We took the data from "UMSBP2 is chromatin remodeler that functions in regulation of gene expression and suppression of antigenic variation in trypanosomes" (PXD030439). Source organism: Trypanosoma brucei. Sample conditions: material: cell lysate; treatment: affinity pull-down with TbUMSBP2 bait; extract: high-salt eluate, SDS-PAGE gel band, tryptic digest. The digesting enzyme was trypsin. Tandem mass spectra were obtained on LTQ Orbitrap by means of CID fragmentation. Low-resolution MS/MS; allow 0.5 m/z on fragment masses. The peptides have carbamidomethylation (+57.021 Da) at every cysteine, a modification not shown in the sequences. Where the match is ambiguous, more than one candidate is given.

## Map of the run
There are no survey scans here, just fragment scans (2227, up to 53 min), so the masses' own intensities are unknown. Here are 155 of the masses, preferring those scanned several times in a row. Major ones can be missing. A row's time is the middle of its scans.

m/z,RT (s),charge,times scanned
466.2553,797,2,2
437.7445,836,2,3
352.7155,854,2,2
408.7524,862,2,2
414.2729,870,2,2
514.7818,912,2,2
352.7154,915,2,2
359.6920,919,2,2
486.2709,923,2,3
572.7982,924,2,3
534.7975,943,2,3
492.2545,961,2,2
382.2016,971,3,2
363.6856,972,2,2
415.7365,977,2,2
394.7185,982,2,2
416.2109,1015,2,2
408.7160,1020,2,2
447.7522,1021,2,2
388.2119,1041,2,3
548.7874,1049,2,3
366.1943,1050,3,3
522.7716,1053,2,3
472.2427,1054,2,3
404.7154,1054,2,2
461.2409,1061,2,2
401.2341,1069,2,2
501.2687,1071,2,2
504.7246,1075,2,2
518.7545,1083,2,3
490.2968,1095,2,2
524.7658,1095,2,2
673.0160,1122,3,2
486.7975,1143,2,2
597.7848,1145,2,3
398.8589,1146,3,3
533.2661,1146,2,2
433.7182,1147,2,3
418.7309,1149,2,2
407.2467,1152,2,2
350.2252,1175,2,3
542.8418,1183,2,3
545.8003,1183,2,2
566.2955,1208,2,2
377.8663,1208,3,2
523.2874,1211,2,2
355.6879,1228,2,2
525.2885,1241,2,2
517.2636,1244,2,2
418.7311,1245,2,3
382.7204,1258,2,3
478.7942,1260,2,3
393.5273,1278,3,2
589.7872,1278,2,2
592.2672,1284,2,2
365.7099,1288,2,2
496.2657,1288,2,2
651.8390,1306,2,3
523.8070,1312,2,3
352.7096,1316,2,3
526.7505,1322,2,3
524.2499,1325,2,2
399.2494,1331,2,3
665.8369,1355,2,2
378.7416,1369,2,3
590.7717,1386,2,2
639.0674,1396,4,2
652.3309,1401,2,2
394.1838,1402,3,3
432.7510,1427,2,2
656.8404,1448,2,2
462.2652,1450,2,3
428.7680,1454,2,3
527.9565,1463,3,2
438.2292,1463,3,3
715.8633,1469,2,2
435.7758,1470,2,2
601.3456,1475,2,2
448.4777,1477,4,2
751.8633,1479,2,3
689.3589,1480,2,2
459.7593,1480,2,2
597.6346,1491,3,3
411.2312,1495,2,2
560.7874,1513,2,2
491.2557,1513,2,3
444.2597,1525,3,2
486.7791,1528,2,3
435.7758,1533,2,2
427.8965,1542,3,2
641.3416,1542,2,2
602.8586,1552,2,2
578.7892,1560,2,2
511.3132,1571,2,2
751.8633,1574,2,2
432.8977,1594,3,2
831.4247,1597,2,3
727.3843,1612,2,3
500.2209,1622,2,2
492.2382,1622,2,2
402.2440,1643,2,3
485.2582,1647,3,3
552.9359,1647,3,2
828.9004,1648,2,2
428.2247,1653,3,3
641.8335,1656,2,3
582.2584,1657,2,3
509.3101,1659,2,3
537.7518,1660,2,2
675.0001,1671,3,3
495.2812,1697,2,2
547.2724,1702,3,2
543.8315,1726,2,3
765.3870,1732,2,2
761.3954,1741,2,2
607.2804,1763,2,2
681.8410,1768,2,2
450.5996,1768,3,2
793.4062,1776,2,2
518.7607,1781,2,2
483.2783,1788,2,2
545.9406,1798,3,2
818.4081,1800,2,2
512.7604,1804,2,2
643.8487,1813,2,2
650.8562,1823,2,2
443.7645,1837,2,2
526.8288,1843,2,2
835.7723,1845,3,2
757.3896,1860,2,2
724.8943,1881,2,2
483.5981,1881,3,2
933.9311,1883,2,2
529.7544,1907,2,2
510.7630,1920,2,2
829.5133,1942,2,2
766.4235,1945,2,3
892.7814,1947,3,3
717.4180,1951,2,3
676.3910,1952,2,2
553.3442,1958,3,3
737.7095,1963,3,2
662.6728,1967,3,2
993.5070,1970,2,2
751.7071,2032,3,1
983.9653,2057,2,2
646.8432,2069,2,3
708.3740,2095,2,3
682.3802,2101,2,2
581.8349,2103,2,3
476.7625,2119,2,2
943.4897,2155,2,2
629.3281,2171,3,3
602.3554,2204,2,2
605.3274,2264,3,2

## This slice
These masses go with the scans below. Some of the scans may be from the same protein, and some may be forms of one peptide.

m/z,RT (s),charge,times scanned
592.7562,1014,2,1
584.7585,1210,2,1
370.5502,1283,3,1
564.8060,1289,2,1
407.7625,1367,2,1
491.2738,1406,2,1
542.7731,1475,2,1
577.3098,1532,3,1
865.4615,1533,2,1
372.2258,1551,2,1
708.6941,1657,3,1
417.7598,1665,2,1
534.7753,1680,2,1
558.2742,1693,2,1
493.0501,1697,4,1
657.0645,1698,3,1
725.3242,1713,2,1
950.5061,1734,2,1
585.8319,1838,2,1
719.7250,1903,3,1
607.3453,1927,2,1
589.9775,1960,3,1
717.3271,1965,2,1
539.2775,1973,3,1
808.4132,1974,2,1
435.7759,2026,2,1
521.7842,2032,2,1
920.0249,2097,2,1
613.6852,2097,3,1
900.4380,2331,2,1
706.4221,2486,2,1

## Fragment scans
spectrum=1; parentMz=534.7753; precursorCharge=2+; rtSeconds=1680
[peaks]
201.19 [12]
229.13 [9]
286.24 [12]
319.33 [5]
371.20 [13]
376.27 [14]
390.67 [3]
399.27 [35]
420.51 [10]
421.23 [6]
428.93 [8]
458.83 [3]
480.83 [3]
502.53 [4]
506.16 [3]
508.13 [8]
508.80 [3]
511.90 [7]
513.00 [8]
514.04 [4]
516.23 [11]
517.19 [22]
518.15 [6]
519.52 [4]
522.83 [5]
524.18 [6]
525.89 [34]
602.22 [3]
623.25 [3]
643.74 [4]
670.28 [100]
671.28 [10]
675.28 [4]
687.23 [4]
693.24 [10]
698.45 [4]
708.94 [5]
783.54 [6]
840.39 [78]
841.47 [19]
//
Identified fragments:
y3+ +TAK: 319.33
y4+ +G: 376.27
y6+ +MY: 670.28
y7+ +I: 783.54
y8+ +G: 840.39
b2+ +DL: 229.13
b3+ +G: 286.24
b4+ +I: 399.27
b6+ +MY: 693.24
b6-H2O+: 675.28
a4+: 371.20
a2+ or y2-NH3+: 201.19
prec-H2O++: 525.89
y6+ M+1: 671.28
y8+ M+1: 841.47
Assignment: DLGIMYGTAK
Reliability: 99%
Other possibilities: none
Source protein: ATP synthase subunit alpha, mitochondrial (Tb427.07.7420, Q9GS23)

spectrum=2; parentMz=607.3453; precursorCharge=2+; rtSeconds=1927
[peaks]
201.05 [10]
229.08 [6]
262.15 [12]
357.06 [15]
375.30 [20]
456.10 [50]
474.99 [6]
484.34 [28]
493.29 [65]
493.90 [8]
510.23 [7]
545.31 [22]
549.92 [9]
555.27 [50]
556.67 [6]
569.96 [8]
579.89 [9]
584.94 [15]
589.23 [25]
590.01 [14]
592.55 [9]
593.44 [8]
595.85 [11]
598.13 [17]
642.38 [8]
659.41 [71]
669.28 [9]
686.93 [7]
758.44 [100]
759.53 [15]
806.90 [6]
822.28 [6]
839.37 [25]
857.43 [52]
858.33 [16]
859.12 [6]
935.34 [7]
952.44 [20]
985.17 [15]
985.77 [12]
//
Identified fragments:
y2+ +DK: 262.15
y3+ +I: 375.30
y5+ +GL: 545.31
y6+ +N: 659.41
y7+ +V: 758.44
y8+ +V: 857.43
y9++ +Q: 493.29
y10++ +L: 549.92
b2+ +DL: 229.08
b3+ +Q: 357.06
b4+ +V: 456.10
b5+ +V: 555.27
b6+ +N: 669.28
b8+ +GL: 839.37
b9+ +I: 952.44
y6-NH3+: 642.38
y9-H2O++: 484.34
b8-NH3+: 822.28
b9-NH3+: 935.34
a2+: 201.05
prec-H2O++: 598.13
y7+ M+1: 759.53
y8+ M+1: 858.33
Assignment: DLQVVNGLIDK
Reliability: 99%
Other possibilities: none
Source protein: Obg-like ATPase 1 (30M24.50, Q586U4)

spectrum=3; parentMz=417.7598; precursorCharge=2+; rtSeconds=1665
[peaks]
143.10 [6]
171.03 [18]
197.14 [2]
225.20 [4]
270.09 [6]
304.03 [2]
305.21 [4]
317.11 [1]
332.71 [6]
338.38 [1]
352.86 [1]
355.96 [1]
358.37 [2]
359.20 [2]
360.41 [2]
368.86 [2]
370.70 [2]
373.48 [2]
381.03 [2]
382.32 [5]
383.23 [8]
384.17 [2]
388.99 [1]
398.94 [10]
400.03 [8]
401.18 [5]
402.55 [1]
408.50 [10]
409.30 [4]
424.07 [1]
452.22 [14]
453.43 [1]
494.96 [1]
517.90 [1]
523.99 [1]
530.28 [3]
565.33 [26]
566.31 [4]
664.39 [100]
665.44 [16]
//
Identified fragments:
y3+ +SAK: 305.21
y4+ +F: 452.22
y5+ +L: 565.33
y6+ +V: 664.39
y6++: 332.71
y7++ +V: 382.32
b2+ +AV: 171.03
b3+ +V: 270.09
b4+ +L: 383.23
b5+ +F: 530.28
a2+: 143.10
prec-H2O++: 408.50
b4+ M+1: 384.17
y5+ M+1: 566.31
y6+ M+1: 665.44
Assignment: AVVLFSAK
Reliability: 99%
Other possibilities: none
Source protein: Thioredoxin, putative (Tb04.1H19.870, Q584E2)

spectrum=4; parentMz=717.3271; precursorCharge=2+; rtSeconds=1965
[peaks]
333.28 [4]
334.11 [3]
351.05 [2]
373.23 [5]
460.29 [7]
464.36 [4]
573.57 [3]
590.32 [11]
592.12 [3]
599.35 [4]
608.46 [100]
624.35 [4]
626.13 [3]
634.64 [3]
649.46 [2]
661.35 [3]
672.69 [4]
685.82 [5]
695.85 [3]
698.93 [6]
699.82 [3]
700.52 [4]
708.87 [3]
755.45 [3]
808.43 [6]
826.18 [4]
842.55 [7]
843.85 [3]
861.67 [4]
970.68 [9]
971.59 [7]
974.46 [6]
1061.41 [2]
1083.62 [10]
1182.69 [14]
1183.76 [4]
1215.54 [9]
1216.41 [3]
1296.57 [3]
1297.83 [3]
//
Identified fragments:
y5+: 590.32
y6+ +A: 661.35
y7+ +F: 808.43
y10+ +PFY: 1215.54
y10++: 608.46
b5+: 626.13
b6-H2O+: 755.45
y10+ M+1: 1216.41
Assignment: SMPFYFAGEQEK
Reliability: 90%
Other possibilities: none
Source protein: Thioredoxin, putative (Tb04.1H19.870, Q584E2)

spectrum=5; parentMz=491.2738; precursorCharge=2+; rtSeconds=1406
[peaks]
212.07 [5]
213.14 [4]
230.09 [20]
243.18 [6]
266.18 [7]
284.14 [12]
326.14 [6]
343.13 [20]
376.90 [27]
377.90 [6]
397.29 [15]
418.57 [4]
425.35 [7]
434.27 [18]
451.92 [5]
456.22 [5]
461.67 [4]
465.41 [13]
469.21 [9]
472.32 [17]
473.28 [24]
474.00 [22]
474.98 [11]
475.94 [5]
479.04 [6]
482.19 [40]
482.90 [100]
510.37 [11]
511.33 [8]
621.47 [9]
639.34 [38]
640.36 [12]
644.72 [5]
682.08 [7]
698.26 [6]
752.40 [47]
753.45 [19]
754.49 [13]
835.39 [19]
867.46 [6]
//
Identified fragments:
y2+ +HK: 284.14
y3+ +L: 397.29
y4+ +I: 510.37
y5+ +E: 639.34
y6+ +L: 752.40
y6++: 376.90
y7+ +D: 867.46
y7++: 434.27
b2+ +ND: 230.09
b3+ +L: 343.13
b4+ +E: 472.32
b6+ +IL: 698.26
b7+ +H: 835.39
y2-H2O+: 266.18
y7-H2O++: 425.35
b2-H2O+: 212.07
b3-NH3+: 326.14
prec-H2O++: 482.19
y5+ M+1: 640.36
y6+ M+1: 753.45
Assignment: NDLEILHK
Reliability: 99%
Other possibilities: none
Source protein: Obg-like ATPase 1 (30M24.50, Q586U4)

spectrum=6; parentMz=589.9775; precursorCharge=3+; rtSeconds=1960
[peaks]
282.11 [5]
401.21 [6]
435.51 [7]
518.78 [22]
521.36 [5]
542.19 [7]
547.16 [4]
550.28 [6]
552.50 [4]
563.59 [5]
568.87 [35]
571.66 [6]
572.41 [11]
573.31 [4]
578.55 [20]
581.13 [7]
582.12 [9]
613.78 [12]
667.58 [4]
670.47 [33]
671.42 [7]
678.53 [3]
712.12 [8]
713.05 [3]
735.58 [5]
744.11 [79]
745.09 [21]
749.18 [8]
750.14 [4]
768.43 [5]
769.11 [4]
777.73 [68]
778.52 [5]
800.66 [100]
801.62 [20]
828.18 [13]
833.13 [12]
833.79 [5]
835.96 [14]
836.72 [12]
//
Identified fragments:
y3+ +FIR: 435.51
y4+ +D: 550.28
y5+ +K: 678.53
y8++ +M[Oxidation]SE: 521.36
y9++ +N: 578.55
y10++ +A: 613.78
y11++ +L: 670.47
y12++ +F: 744.11
y13++ +I: 800.66
y14++ +A: 835.96
b12++: 667.58
Assignment: PAIFLANM[Oxidation]SEKDFIR
Reliability: 99%
Other possibilities: none
Source protein: Obg-like ATPase 1 (30M24.50, Q586U4)

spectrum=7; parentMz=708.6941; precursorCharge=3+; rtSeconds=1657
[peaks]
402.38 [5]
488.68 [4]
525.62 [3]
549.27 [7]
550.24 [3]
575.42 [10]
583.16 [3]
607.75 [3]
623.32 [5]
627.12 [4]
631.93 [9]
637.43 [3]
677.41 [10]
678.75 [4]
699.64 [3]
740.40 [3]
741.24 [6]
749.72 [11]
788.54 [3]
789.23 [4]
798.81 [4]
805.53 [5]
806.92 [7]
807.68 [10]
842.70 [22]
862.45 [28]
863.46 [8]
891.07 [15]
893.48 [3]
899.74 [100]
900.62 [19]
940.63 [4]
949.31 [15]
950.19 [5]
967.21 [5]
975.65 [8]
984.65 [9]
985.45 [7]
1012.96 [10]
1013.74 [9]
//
Identified fragments:
y3+ +NLR: 402.38
y4+ +F: 549.27
y5+ +Q: 677.41
y6+ +Q: 805.53
y7+ +G: 862.45
y12++: 749.72
y13++ +D: 806.92
y14++ +A: 842.70
y15++ +N: 899.74
y16++ +V: 949.31
y17++ +A: 984.65
y18++ +G: 1012.96
b9+: 893.48
b11++ +QQ: 575.42
b12++ +L: 631.93
y8+ or b18++: 975.65
y4+ M+1: 550.24
y7+ M+1: 863.46
Assignment: VGAVNADEHQQLGQQFNLR
Reliability: 99%
Other possibilities: none
Source protein: Thioredoxin, putative (Tb04.1H19.870, Q584E2)

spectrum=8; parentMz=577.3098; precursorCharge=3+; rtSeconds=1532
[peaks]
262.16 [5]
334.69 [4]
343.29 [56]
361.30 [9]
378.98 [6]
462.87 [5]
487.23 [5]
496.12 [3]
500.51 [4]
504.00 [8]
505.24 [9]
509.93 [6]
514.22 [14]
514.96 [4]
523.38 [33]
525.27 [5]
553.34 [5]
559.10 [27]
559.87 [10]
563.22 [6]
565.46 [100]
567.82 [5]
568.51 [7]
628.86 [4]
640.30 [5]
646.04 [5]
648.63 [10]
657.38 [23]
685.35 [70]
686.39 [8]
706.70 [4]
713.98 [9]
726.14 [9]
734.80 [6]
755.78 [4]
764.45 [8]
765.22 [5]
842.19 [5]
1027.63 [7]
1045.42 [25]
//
Identified fragments:
y2+ +SR: 262.16
y3+ +V: 361.30
y6+ +PNI: 685.35
y6++: 343.29
y13++: 657.38
y14++ +L: 713.98
y15++ +T: 764.45
b11+: 1045.42
b11++: 523.38
b15++: 734.80
b11-H2O++: 514.22
y13-H2O++ or y13-NH3++: 648.63
y6+ M+1: 686.39
Assignment: DSTLGKVDTGAPNIVSR
Reliability: 99%
Other possibilities: none
Source protein: ATP synthase subunit alpha, mitochondrial (Tb427.07.7420, Q9GS23)

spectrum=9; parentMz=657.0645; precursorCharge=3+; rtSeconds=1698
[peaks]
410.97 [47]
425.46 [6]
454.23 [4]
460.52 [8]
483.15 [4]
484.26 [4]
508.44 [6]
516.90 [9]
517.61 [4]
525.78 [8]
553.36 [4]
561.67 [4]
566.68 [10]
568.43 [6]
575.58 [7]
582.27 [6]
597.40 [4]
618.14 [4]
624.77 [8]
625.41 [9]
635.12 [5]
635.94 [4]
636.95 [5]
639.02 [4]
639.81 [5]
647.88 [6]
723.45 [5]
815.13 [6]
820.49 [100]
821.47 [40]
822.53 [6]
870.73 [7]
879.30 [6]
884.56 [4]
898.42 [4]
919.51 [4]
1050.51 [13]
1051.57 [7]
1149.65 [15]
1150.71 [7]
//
Identified fragments:
y7+: 820.49
y7++: 410.97
y8+ +V: 919.51
y8++: 460.52
y10++ +SV: 553.36
y15++: 815.13
y16++ +Q: 879.30
b4+: 454.23
b5+ +N: 568.43
b10+: 1050.51
b10++: 525.78
b11+ +V: 1149.65
b11++: 575.58
b10-H2O++: 516.90
b11-H2O++: 566.68
y7+ M+1: 821.47
b10+ M+1: 1051.57
b11+ M+1: 1150.71
Assignment: LVQLNKPASVVPAQVHIR
Reliability: 99%
Other possibilities: none
Source protein: Obg-like ATPase 1 (30M24.50, Q586U4)

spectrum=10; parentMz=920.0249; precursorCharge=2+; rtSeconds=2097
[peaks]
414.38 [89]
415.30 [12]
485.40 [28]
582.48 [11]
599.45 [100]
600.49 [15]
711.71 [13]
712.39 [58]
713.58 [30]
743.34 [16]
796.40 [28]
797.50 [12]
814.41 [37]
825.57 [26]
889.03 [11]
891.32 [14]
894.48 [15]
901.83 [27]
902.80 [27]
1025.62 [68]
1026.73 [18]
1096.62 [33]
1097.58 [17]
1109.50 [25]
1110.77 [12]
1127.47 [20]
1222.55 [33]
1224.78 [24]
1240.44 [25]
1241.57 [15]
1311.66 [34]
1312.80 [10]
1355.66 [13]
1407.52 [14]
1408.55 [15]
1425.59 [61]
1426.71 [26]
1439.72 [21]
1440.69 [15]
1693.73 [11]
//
Identified fragments:
y4+: 414.38
y5+ +A: 485.40
y6+ +N: 599.45
y7+ +I: 712.39
y8+ +L: 825.57
y10+ +IS: 1025.62
y11+ +A: 1096.62
y12+ +Q: 1224.78
y13+ +S: 1311.66
y14+ +Q: 1439.72
b8+: 743.34
b9+ +A: 814.41
b12+ +ISL: 1127.47
b13+ +I: 1240.44
b15+ +NA: 1425.59
y9-H2O+: 894.48
b9-H2O+: 796.40
b12-H2O+: 1109.50
b13-H2O+: 1222.55
y4+ M+1: 415.30
y6+ M+1: 600.49
y7+ M+1: 713.58
b9-H2O+ M+1: 797.50
y10+ M+1: 1026.73
y11+ M+1: 1097.58
b13+ M+1: 1241.57
y13+ M+1: 1312.80
b15+ M+1: 1426.71
y14+ M+1: 1440.69
Assignment: SAGAIQSQAISLINAPGIK
Reliability: 99%
Other possibilities: none
Source protein: Thioredoxin, putative (Tb04.1H19.870, Q584E2)

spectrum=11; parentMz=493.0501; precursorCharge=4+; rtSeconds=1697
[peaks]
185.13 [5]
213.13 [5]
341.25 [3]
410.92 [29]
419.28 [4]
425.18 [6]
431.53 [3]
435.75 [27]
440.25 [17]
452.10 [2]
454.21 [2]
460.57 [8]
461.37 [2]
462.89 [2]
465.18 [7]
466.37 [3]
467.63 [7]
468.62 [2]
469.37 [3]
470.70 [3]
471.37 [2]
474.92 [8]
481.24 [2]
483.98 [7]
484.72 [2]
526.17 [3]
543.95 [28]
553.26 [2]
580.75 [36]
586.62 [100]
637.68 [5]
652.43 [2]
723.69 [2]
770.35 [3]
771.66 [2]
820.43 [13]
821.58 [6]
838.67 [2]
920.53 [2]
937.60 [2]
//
The same neutral mass as scan 9, in a different charge state and at about the same time. The peaks in common include scan 9's b4+, y7+, y7++ and y10++.
Identified fragments:
y3+ +HIR: 425.18
y5+ +QV: 652.43
y7+ +PA: 820.43
y7++: 410.92
y10++ +SVV: 553.26
y12++ +PA: 637.68
y15+++ +LNK: 543.95
y16+++ +Q: 586.62
b2+ +LV: 213.13
b3+ +Q: 341.25
b4+ +L: 454.21
a2+: 185.13
y7+ M+1: 821.58
Assignment: LVQLNKPASVVPAQVHIR
Reliability: 99%
Other possibilities: none
Source protein: Obg-like ATPase 1 (30M24.50, Q586U4)

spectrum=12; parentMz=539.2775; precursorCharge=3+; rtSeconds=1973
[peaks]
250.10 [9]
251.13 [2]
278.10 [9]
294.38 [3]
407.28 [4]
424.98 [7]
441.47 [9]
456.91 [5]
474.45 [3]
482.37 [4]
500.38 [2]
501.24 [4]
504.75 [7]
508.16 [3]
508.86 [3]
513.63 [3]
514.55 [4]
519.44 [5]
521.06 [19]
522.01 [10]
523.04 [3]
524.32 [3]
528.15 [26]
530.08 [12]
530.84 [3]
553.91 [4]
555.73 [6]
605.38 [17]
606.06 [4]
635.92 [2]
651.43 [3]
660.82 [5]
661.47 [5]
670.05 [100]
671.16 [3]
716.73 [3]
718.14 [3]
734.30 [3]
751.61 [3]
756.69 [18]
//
Identified fragments:
y3+ +FFK: 441.47
y10++: 605.38
y11++ +E: 670.05
y12++ +Y: 751.61
b2+ +NY: 278.10
b3+ +E: 407.28
a2+: 250.10
Assignment: NYEVRDGDIIFFK
Reliability: 99%
Other possibilities: none
Source protein: Obg-like ATPase 1 (30M24.50, Q586U4)

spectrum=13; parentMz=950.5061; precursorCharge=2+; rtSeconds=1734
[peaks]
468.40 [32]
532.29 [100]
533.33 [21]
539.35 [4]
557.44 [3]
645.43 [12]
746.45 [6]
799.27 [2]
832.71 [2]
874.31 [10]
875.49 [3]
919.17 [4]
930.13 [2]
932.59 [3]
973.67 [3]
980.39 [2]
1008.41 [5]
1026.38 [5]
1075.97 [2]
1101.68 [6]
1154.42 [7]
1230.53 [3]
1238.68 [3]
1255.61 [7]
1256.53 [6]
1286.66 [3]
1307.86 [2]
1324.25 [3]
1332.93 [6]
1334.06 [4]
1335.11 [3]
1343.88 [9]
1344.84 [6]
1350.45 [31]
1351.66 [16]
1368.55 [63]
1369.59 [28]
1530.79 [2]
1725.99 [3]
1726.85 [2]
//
Identified fragments:
y4+: 532.29
y5+ +I: 645.43
y6+ +T: 746.45
y7+ +Q: 874.31
y8+ +V: 973.67
y9+ +Q: 1101.68
y11+ +GQ: 1286.66
y12+ +G: 1343.88
b6+: 557.44
b9+ +GGQ: 799.27
b11+ +QV: 1026.38
b12+ +Q: 1154.42
b13+ +T: 1255.61
b14+ +I: 1368.55
b17+ +PM[Oxidation]I: 1725.99
b6-H2O+: 539.35
b11-H2O+: 1008.41
b13-NH3+: 1238.68
y4+ M+1: 533.33
y7+ M+1: 875.49
b13+ M+1: 1256.53
y12+ M+1: 1344.84
b14+ M+1: 1369.59
b17+ M+1: 1726.85
Assignment: LAADSVGGQQVQTIPM[Oxidation]IR
Reliability: 99%
Other possibilities: none
Source protein: ATP synthase subunit alpha, mitochondrial (Tb427.07.7420, Q9GS23)

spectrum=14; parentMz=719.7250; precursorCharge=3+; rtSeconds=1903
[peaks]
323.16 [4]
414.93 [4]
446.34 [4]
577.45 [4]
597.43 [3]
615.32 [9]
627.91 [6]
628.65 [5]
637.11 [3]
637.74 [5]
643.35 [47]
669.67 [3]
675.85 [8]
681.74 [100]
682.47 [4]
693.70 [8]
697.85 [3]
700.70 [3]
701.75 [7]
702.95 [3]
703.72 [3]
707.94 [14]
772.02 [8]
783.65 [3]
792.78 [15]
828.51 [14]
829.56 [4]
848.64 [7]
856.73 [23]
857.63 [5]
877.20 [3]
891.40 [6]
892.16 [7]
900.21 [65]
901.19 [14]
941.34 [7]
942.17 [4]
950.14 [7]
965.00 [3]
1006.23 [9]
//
Identified fragments:
y6+: 615.32
y8+ +GR: 828.51
y11++ +VLL: 577.45
y12++ +T: 627.91
y15++ +ESL: 792.78
y16++ +Q: 856.73
y17++ +S: 900.21
y18+++ +K: 643.35
y19+++ +D: 681.74
b4+: 446.34
b14++: 772.02
b19++: 1006.23
y8+ M+1: 829.56
Assignment: DDKSQESLTVLLGRPGSNLK
Reliability: 99%
Other possibilities: none
Source protein: Obg-like ATPase 1 (30M24.50, Q586U4)

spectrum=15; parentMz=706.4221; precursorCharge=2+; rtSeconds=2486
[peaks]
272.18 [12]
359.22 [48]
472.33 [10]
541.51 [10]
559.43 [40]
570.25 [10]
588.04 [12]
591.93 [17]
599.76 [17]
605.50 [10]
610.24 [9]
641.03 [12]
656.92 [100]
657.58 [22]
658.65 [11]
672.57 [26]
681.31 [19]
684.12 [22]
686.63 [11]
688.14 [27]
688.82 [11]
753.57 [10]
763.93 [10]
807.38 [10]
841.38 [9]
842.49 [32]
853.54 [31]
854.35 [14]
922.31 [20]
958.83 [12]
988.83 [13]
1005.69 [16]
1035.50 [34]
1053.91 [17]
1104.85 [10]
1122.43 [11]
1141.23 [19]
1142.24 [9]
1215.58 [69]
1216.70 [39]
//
Identified fragments:
y2+ +PR: 272.18
y3+ +S: 359.22
y4+ +L: 472.33
y5+ +S: 559.43
y6+ +L: 672.57
y8+ +AV: 842.49
y9+ +Y: 1005.69
y11+ +PI: 1215.58
y12++ +P: 656.92
b5+: 570.25
b8+ +AVL: 853.54
y7-H2O+: 753.57
b10-H2O+: 1035.50
b8+ M+1: 854.35
y11+ M+1: 1216.70
Assignment: VPPIYAVLSLSPR
Reliability: 99%
Other possibilities: none
Source protein: Thioredoxin, putative (Tb04.1H19.870, Q584E2)

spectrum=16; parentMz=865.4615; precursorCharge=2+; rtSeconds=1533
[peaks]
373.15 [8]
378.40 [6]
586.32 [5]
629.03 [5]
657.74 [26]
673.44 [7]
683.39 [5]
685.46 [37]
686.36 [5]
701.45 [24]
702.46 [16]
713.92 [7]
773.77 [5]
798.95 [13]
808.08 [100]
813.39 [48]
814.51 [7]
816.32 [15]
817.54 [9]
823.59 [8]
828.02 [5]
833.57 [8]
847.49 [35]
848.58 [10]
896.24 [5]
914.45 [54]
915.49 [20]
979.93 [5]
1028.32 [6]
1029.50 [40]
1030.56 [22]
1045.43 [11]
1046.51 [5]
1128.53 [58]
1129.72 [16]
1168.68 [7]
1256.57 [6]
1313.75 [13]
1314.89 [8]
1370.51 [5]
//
Same neutral mass as scan 8, in a different charge state and at about the same time. Recurring here: that scan's b11+, y13++ and y14++.
Identified fragments:
y8+: 813.39
y9+ +T: 914.45
y10+ +D: 1029.50
y11+ +V: 1128.53
y13+ +GK: 1313.75
y13++: 657.74
y14++ +L: 713.92
y16++ +ST: 808.08
b7+: 701.45
b8+ +D: 816.32
b11+ +TGA: 1045.43
y16-H2O++: 798.95
b7-H2O+: 683.39
b11-NH3+: 1028.32
a7+: 673.44
y6+ or b14++: 685.46
y8+ M+1: 814.51
y9+ M+1: 915.49
y10+ M+1: 1030.56
b11+ M+1: 1046.51
y11+ M+1: 1129.72
y13+ M+1: 1314.89
Assignment: DSTLGKVDTGAPNIVSR
Reliability: 99%
Other possibilities: none
Source protein: ATP synthase subunit alpha, mitochondrial (Tb427.07.7420, Q9GS23)

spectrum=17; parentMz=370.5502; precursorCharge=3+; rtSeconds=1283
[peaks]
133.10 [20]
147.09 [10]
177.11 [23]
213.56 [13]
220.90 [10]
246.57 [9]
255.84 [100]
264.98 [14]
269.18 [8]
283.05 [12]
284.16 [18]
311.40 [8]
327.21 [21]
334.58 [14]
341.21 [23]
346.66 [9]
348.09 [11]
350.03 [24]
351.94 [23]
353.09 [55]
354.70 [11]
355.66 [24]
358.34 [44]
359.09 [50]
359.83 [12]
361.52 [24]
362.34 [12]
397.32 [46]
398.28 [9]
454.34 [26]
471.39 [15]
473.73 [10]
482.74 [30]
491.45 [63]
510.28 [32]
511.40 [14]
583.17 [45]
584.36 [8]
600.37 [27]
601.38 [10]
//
Against scan 5, the neutral mass is about 128.10 Da heavier. The peaks in common include that scan's y2+, y3+ and y4+. Moved by the same mass: that scan's b2+ to 358.34 (b3+ here), b3+ to 471.39 (b4+ here), b4+ to 600.37 (b5+ here).
Identified fragments:
y1+ +K: 147.09
y2+ +H: 284.16
y3+ +L: 397.32
y4+ +I: 510.28
y4++: 255.84
y8++: 491.45
b3+ +KND: 358.34
b4+ +L: 471.39
b5+ +E: 600.37
b8++ +ILH: 482.74
b3-NH3+: 341.21
y3+ M+1: 398.28
y4+ M+1: 511.40
b5+ M+1: 601.38
Assignment: KNDLEILHK
Reliability: 99%
Other possibilities: none
Source protein: Obg-like ATPase 1 (30M24.50, Q586U4)

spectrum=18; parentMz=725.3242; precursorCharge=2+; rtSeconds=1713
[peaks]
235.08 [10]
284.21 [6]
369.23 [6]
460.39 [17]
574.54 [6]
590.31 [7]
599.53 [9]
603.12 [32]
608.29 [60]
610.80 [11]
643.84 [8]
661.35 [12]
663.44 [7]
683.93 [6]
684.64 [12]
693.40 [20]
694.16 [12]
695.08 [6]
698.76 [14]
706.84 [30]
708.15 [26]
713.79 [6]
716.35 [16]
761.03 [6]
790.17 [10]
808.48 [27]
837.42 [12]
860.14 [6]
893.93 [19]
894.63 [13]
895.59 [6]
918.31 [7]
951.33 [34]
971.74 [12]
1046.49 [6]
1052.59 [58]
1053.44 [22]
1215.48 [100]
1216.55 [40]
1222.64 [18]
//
Compared with scan 4, the neutral mass is about 15.99 Da heavier. The peaks in common include that scan's y5+, y6+, y7+, y10+ and y10++.
Identified fragments:
y5+: 590.31
y6+ +A: 661.35
y7+ +F: 808.48
y8+ +Y: 971.74
y10+ +PF: 1215.48
y10++: 608.29
b2+ +SM[Oxidation]: 235.08
b9+: 1046.49
y10-H2O++: 599.53
prec-H2O++: 716.35
y10+ M+1: 1216.55
Assignment: SM[Oxidation]PFYFAGEQEK
Reliability: 99%
Other possibilities: none
Source protein: Thioredoxin, putative (Tb04.1H19.870, Q584E2)

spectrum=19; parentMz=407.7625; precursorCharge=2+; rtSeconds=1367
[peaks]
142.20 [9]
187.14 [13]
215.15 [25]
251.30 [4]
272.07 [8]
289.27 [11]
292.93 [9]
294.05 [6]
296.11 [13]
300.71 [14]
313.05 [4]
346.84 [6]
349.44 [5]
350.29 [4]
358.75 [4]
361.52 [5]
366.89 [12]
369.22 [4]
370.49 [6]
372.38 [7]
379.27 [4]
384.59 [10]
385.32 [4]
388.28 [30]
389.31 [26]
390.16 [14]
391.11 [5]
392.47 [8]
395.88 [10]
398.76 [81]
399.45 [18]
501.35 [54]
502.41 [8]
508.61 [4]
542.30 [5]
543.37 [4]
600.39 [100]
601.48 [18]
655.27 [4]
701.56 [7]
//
Identified fragments:
y2+ +NR: 289.27
y3+ +V: 388.28
y4+ +I: 501.35
y4++: 251.30
y5+ +V: 600.39
y5++: 300.71
y6+ +T: 701.56
b2+ +LT: 215.15
b3-H2O+: 296.11
a2+: 187.14
prec-H2O++: 398.76
y4+ M+1: 502.41
y5+ M+1: 601.48
Assignment: LTVIVNR
Reliability: 99%
Other possibilities: none
Source protein: Obg-like ATPase 1 (30M24.50, Q586U4)

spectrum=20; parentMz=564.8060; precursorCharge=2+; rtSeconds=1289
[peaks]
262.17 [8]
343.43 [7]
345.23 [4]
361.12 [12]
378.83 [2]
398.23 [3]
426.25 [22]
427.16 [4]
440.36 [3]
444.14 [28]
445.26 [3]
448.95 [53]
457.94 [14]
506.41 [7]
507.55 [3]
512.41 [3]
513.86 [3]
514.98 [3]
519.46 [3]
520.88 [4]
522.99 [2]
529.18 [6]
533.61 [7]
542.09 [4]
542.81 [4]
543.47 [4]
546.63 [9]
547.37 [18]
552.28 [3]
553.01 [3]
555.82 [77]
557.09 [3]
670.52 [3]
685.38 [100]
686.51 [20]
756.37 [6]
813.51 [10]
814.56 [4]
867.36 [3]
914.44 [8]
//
Compared with scan 8, the neutral mass is about 601.31 Da lighter. The peaks in common include scan 8's y2+, y3+ and y6+. Shifted by that mass: that scan's b11+ to 444.14 (b5+ here).
Identified fragments:
y2+ +SR: 262.17
y3+ +V: 361.12
y6+ +PNI: 685.38
y7+ +A: 756.37
y7++: 378.83
y8+ +G: 813.51
y9+ +T: 914.44
y9++: 457.94
b5+: 444.14
b9+: 867.36
y9-H2O++: 448.95
b5-H2O+: 426.25
prec-H2O++: 555.82
b5-H2O+ M+1: 427.16
b5+ M+1: 445.26
y6+ M+1: 686.51
y8+ M+1: 814.56
Assignment: VDTGAPNIVSR
Reliability: 99%
Other possibilities: none
Source protein: ATP synthase subunit alpha, mitochondrial (Tb427.07.7420, Q9GS23)

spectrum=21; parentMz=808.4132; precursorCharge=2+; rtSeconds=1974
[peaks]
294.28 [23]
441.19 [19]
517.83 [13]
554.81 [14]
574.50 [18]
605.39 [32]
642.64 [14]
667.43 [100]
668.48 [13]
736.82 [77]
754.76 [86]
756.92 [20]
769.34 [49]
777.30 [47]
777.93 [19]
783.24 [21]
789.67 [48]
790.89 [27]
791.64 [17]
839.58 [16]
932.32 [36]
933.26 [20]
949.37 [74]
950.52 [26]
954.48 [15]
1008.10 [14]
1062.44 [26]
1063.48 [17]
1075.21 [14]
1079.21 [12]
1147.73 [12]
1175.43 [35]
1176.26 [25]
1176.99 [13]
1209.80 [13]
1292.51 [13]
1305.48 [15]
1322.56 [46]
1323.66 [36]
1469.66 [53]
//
Identified fragments:
y2+ +FK: 294.28
y3+ +F: 441.19
y5+ +II: 667.43
y7+ +GD: 839.58
y8+ +D: 954.48
y10+ +VR: 1209.80
y10++: 605.39
b6+: 777.30
b8+ +GD: 949.37
b9+ +I: 1062.44
b10+ +I: 1175.43
b11+ +F: 1322.56
b12+ +F: 1469.66
b8-NH3+: 932.32
b11-NH3+: 1305.48
y5+ M+1: 668.48
b8-NH3+ M+1: 933.26
b8+ M+1: 950.52
b9+ M+1: 1063.48
b10+ M+1: 1176.26
b11+ M+1: 1323.66
Assignment: NYEVRDGDIIFFK
Reliability: 99%
Other possibilities: none
Source protein: Obg-like ATPase 1 (30M24.50, Q586U4)

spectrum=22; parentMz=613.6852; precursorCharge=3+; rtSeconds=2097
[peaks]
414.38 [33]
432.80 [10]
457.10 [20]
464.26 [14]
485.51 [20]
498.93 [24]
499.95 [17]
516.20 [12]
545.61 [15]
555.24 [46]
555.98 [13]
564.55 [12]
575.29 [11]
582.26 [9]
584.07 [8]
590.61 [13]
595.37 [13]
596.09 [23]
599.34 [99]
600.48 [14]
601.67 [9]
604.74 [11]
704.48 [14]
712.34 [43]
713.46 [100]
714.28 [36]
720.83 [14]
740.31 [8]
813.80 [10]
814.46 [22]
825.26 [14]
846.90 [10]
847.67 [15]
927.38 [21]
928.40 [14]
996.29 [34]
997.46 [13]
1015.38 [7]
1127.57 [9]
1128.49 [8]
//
Same neutral mass as scan 10, at another charge and at about the same time. The peaks in common include scan 10's b9+, b12+, y4+, y5+, y6+ and y7+.
Identified fragments:
y4+: 414.38
y5+ +A: 485.51
y6+ +N: 599.34
y7+ +I: 712.34
y9++ +SL: 457.10
y14++: 720.83
b9+: 814.46
b10+ +I: 927.38
b10++: 464.26
b12+ +SL: 1127.57
b12++: 564.55
b15++ +INA: 713.46
b18++ +PGI: 846.90
y6-NH3+: 582.26
b11-H2O++: 498.93
b12-H2O++: 555.24
b15-H2O++: 704.48
y6+ M+1: 600.48
b10+ M+1: 928.40
Assignment: SAGAIQSQAISLINAPGIK
Reliability: 90%
Other possibilities: none
Source protein: Thioredoxin, putative (Tb04.1H19.870, Q584E2)

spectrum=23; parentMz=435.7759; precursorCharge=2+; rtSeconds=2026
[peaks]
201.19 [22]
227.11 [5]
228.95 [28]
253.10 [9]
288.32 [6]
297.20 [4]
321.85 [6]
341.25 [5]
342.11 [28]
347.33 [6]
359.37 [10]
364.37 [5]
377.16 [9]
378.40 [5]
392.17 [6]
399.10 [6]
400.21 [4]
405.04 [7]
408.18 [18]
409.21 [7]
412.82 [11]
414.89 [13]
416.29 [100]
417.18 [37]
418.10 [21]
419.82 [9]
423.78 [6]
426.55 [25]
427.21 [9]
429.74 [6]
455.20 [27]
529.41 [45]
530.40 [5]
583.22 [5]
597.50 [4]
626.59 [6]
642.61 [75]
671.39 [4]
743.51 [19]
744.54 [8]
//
Identified fragments:
y2+ +LR: 288.32
y3+ +A: 359.37
y4+ +G: 416.29
y5+ +L: 529.41
y6+ +L: 642.61
y6++: 321.85
b2+ +DI: 228.95
b3+ +L: 342.11
b4+ +L: 455.20
b6+ +GA: 583.22
y3-H2O+: 341.25
a2+: 201.19
prec-H2O++: 426.55
y4+ M+1: 417.18
y5+ M+1: 530.40
Assignment: DILLGALR
Reliability: 99%
Other possibilities: none
Source protein: Thioredoxin, putative (Tb04.1H19.870, Q584E2)

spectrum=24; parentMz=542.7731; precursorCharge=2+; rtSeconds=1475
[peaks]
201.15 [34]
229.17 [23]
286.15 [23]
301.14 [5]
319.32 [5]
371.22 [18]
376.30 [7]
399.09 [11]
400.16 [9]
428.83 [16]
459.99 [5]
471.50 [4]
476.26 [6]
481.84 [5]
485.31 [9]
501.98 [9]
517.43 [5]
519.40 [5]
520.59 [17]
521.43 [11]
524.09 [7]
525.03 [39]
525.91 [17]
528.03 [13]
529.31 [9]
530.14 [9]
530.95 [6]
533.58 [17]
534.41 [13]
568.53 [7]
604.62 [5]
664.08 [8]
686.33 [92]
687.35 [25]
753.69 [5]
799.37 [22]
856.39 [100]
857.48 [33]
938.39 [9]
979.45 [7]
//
Compared with scan 1, the neutral mass is about 16.00 Da heavier. The peaks in common include that scan's b2+, b3+, b4+, y3+ and y4+. Shifted by that mass: scan 1's y6+ to 686.33, y7+ to 799.37, y8+ to 856.39.
Identified fragments:
y3+ +TAK: 319.32
y4+ +G: 376.30
y6+ +M[Oxidation]Y: 686.33
y7+ +I: 799.37
y8+ +G: 856.39
y8++: 428.83
y9++ +L: 485.31
b2+ +DL: 229.17
b3+ +G: 286.15
b4+ +I: 399.09
b9+: 938.39
y3-H2O+: 301.14
y9-H2O++: 476.26
a2+: 201.15
a4+: 371.22
prec-H2O++: 533.58
y6+ M+1: 687.35
y8+ M+1: 857.48
Assignment: DLGIM[Oxidation]YGTAK
Reliability: 99%
Other possibilities: none
Source protein: ATP synthase subunit alpha, mitochondrial (Tb427.07.7420, Q9GS23)

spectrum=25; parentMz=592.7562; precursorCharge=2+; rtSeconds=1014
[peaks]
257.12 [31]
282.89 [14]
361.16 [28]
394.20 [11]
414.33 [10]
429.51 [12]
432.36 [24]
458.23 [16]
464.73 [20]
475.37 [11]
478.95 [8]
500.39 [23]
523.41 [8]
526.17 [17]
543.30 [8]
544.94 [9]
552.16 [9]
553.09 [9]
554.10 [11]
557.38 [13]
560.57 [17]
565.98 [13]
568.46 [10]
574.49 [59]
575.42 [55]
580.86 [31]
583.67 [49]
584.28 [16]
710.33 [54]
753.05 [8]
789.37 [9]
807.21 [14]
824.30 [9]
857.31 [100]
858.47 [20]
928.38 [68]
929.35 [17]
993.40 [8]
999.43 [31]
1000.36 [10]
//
Identified fragments:
y3+ +GER: 361.16
y4+ +A: 432.36
y6+ +DY: 710.33
y7+ +M[Oxidation]: 857.31
y8+ +A: 928.38
y8++: 464.73
y9+ +A: 999.43
y9++: 500.39
y10++ +N: 557.38
b3+ +ANA: 257.12
b8+: 824.30
b5-NH3+: 458.23
b8-NH3+: 807.21
b10-NH3+: 993.40
prec-H2O++: 583.67
y7+ M+1: 858.47
y8+ M+1: 929.35
y9+ M+1: 1000.36
Assignment: ANAAM[Oxidation]DYAGER
Reliability: 99%
Other possibilities: none
Source protein: Thioredoxin, putative (Tb04.1H19.870, Q584E2)

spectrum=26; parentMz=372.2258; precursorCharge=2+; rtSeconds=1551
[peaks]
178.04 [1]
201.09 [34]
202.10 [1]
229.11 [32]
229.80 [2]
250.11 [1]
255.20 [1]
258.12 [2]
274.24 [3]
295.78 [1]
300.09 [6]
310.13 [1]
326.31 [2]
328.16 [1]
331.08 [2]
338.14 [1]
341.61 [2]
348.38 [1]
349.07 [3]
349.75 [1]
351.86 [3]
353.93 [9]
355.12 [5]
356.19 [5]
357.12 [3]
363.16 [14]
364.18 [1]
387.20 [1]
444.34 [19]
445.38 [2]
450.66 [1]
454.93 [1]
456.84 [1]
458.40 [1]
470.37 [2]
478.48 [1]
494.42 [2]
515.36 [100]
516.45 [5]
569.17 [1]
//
Identified fragments:
y2+ +VR: 274.24
y4+ +GL: 444.34
y5+ +A: 515.36
y5++: 258.12
b2+ +DI: 229.11
b3+ +A: 300.09
a2+: 201.09
prec-H2O++: 363.16
y4+ M+1: 445.38
y5+ M+1: 516.45
Assignment: DIAGLVR
Reliability: 70%
Other possibilities: none
Source protein: Obg-like ATPase 1 (30M24.50, Q586U4), if the peptide is right

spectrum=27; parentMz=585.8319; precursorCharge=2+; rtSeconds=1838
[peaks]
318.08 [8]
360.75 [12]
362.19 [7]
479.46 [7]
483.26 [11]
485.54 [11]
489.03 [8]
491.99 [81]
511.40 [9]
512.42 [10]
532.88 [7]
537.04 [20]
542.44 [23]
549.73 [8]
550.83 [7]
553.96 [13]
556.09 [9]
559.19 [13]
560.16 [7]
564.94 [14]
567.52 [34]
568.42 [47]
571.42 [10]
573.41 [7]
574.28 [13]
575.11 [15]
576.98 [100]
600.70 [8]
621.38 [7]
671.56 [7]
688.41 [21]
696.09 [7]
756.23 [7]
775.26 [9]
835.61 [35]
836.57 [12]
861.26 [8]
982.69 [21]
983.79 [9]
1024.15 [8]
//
Identified fragments:
y3+ +SKK: 362.19
y5+ +VL: 574.28
y6+ +N: 688.41
y7+ +F: 835.61
y8+ +F: 982.69
y8++: 491.99
y9++ +T: 542.44
b4+: 483.26
y6-NH3+: 671.56
b3-H2O+: 318.08
prec-H2O++: 576.98
y7+ M+1: 836.57
y8+ M+1: 983.79
Assignment: STFFNVLSKK
Reliability: 99%
Other possibilities: none
Source protein: Obg-like ATPase 1 (30M24.50, Q586U4)

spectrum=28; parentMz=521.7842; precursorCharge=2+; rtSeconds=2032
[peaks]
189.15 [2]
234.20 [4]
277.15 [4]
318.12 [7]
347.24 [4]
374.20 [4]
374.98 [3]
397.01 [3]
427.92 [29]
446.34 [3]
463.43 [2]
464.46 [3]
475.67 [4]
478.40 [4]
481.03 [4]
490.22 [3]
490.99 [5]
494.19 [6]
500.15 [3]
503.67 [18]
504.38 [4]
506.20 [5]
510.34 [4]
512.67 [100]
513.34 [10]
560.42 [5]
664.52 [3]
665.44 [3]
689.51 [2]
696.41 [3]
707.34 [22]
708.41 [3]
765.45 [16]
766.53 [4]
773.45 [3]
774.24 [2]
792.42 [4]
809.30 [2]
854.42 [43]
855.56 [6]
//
Relative to scan 27, the neutral mass is about 128.10 Da lighter. Shifted by that mass: that scan's y3+ to 234.20 (y2+ here), y5+ to 446.34 (y4+ here), y6+ to 560.42 (y5+ here), y7+ to 707.34 (y6+ here), y8+ to 854.42 (y7+ here).
Identified fragments:
y2+ +SK: 234.20
y3+ +L: 347.24
y4+ +V: 446.34
y5+ +N: 560.42
y6+ +F: 707.34
y7+ +F: 854.42
y7++: 427.92
y8++ +T: 478.40
b2+ +ST: 189.15
b6+: 696.41
b7+ +L: 809.30
y6-H2O+: 689.51
b3-H2O+: 318.12
b7-NH3+: 792.42
prec-H2O++: 512.67
y6+ M+1: 708.41
y7+ M+1: 855.56
Assignment: STFFNVLSK
Reliability: 99%
Other possibilities: none
Source protein: Obg-like ATPase 1 (30M24.50, Q586U4)

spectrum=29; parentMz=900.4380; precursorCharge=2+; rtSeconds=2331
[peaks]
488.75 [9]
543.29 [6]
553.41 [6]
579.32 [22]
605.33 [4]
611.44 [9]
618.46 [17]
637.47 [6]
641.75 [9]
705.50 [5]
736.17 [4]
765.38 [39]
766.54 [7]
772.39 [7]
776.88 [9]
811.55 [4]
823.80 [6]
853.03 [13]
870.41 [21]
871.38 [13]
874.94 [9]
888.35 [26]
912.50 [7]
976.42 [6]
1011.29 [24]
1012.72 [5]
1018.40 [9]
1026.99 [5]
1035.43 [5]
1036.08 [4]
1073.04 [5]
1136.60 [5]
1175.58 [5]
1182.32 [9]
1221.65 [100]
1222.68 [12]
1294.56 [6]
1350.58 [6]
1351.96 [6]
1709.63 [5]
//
Identified fragments:
y6+: 618.46
y7+ +F: 765.38
y8+ +F: 912.50
y9+ +V: 1011.29
y11+ +PL: 1221.65
y11++: 611.44
y12+ +E: 1350.58
b5+: 579.32
b8+ +PLV: 888.35
b9+ +F: 1035.43
b10+ +F: 1182.32
b7-NH3+: 772.39
b8-H2O+: 870.41
b9-NH3+: 1018.40
b11-NH3+: 1294.56
y7+ M+1: 766.54
b8-H2O+ M+1: 871.38
y11+ M+1: 1222.68
Assignment: TFSNEPLVFFEAGDAR
Reliability: 90%
Other possibilities: none
Source protein: Thioredoxin, putative (Tb04.1H19.870, Q584E2)

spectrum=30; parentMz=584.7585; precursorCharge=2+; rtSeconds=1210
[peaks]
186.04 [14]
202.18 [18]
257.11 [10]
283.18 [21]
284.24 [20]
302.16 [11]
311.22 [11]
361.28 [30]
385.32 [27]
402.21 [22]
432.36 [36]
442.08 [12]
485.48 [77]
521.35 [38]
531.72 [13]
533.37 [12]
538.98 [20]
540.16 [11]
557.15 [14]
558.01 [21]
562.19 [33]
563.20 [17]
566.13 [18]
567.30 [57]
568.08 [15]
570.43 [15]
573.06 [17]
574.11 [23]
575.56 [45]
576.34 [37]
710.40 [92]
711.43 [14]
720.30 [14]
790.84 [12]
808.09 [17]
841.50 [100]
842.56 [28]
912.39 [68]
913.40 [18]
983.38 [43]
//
Against scan 25, this peptide measures about 16.00 Da lighter. Recurring here: that scan's b3+, y3+, y4+ and y6+. Moved by the same mass: that scan's y7+ to 841.50, y8+ to 912.39, y9+ to 983.38.
Identified fragments:
y3+ +GER: 361.28
y4+ +A: 432.36
y6+ +DY: 710.40
y7+ +M: 841.50
y8+ +A: 912.39
y9+ +A: 983.38
b2+ +AN: 186.04
b3+ +A: 257.11
b6+ +AMD: 574.11
b4-NH3+: 311.22
b6-NH3+: 557.15
b7-NH3+: 720.30
prec-H2O++: 575.56
y6+ M+1: 711.43
y7+ M+1: 842.56
y8+ M+1: 913.40
Assignment: ANAAMDYAGER
Reliability: 99%
Other possibilities: none
Source protein: Thioredoxin, putative (Tb04.1H19.870, Q584E2)

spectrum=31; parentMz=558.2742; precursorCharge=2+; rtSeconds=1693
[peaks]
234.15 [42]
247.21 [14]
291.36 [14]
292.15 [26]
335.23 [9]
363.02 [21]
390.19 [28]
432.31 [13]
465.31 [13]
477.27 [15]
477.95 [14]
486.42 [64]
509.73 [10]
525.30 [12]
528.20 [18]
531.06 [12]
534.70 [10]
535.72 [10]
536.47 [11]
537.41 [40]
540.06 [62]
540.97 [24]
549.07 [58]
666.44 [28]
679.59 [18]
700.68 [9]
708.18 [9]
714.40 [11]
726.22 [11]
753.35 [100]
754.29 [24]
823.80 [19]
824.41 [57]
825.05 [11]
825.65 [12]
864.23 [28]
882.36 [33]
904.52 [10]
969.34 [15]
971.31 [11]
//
Identified fragments:
y2+ +SK: 234.15
y4+ +GV: 390.19
y5+ +F: 537.41
y6+ +E: 666.44
y7+ +S: 753.35
y8+ +A: 824.41
y9++ +F: 486.42
b3+ +SGF: 292.15
b4+ +A: 363.02
b7+ +SEF: 726.22
b9+ +GV: 882.36
b10+ +S: 969.34
a4+: 335.23
prec-H2O++: 549.07
y7+ M+1: 754.29
Assignment: SGFASEFGVSK
Reliability: 99%
Other possibilities: none
Source protein: Thioredoxin, putative (Tb04.1H19.870, Q584E2)

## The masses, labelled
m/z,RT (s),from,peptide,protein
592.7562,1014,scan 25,ANAAM[Oxidation]DYAGER,Tb04.1H19.870
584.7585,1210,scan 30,ANAAMDYAGER,Tb04.1H19.870
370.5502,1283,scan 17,KNDLEILHK,30M24.50
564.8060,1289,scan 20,VDTGAPNIVSR,Tb427.07.7420
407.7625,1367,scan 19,LTVIVNR,30M24.50
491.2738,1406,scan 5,NDLEILHK,30M24.50
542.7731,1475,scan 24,DLGIM[Oxidation]YGTAK,Tb427.07.7420
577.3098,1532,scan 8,DSTLGKVDTGAPNIVSR,Tb427.07.7420
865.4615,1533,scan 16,DSTLGKVDTGAPNIVSR,Tb427.07.7420
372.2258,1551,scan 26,DIAGLVR (uncertain),"30M24.50, if the peptide is right"
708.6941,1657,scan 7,VGAVNADEHQQLGQQFNLR,Tb04.1H19.870
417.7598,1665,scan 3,AVVLFSAK,Tb04.1H19.870
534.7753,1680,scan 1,DLGIMYGTAK,Tb427.07.7420
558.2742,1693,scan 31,SGFASEFGVSK,Tb04.1H19.870
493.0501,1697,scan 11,LVQLNKPASVVPAQVHIR,30M24.50
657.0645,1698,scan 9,LVQLNKPASVVPAQVHIR,30M24.50
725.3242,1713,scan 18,SM[Oxidation]PFYFAGEQEK,Tb04.1H19.870
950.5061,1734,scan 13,LAADSVGGQQVQTIPM[Oxidation]IR,Tb427.07.7420
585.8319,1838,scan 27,STFFNVLSKK,30M24.50
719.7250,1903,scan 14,DDKSQESLTVLLGRPGSNLK,30M24.50
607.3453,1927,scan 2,DLQVVNGLIDK,30M24.50
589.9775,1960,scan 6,PAIFLANM[Oxidation]SEKDFIR,30M24.50
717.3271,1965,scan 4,SMPFYFAGEQEK,Tb04.1H19.870
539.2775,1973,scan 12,NYEVRDGDIIFFK,30M24.50
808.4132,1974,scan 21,NYEVRDGDIIFFK,30M24.50
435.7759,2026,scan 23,DILLGALR,Tb04.1H19.870
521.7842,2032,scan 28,STFFNVLSK,30M24.50
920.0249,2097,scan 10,SAGAIQSQAISLINAPGIK,Tb04.1H19.870
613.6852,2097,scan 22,SAGAIQSQAISLINAPGIK,Tb04.1H19.870
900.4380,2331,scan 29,TFSNEPLVFFEAGDAR,Tb04.1H19.870
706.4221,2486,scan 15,VPPIYAVLSLSPR,Tb04.1H19.870

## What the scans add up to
- Scans 1, 8, 13, 16, 20 and 24: 4 peptides of ATP synthase subunit alpha, mitochondrial (Tb427.07.7420, Q9GS23). These scans cover residues 160-176, 437-454 and 504-513 of its 584 residues.
- Scans 2, 5, 6, 9, 11, 12, 14, 17, 19, 21, 27 and 28: 10 peptides of Obg-like ATPase 1 (30M24.50, Q586U4). These scans cover residues 7-26, 38-47, 76-93, 158-175, 182-190, 224-238 and 373-385 of its 394 residues. Scan 26 may belong here too.
- Scans 3, 4, 7, 10, 15, 18, 22, 23, 25, 29, 30 and 31: 9 peptides of Thioredoxin, putative (Tb04.1H19.870, Q584E2). These scans cover residues 82-100, 115-144, 164-171, 174-186, 189-211 and 323-346 of its 411 residues.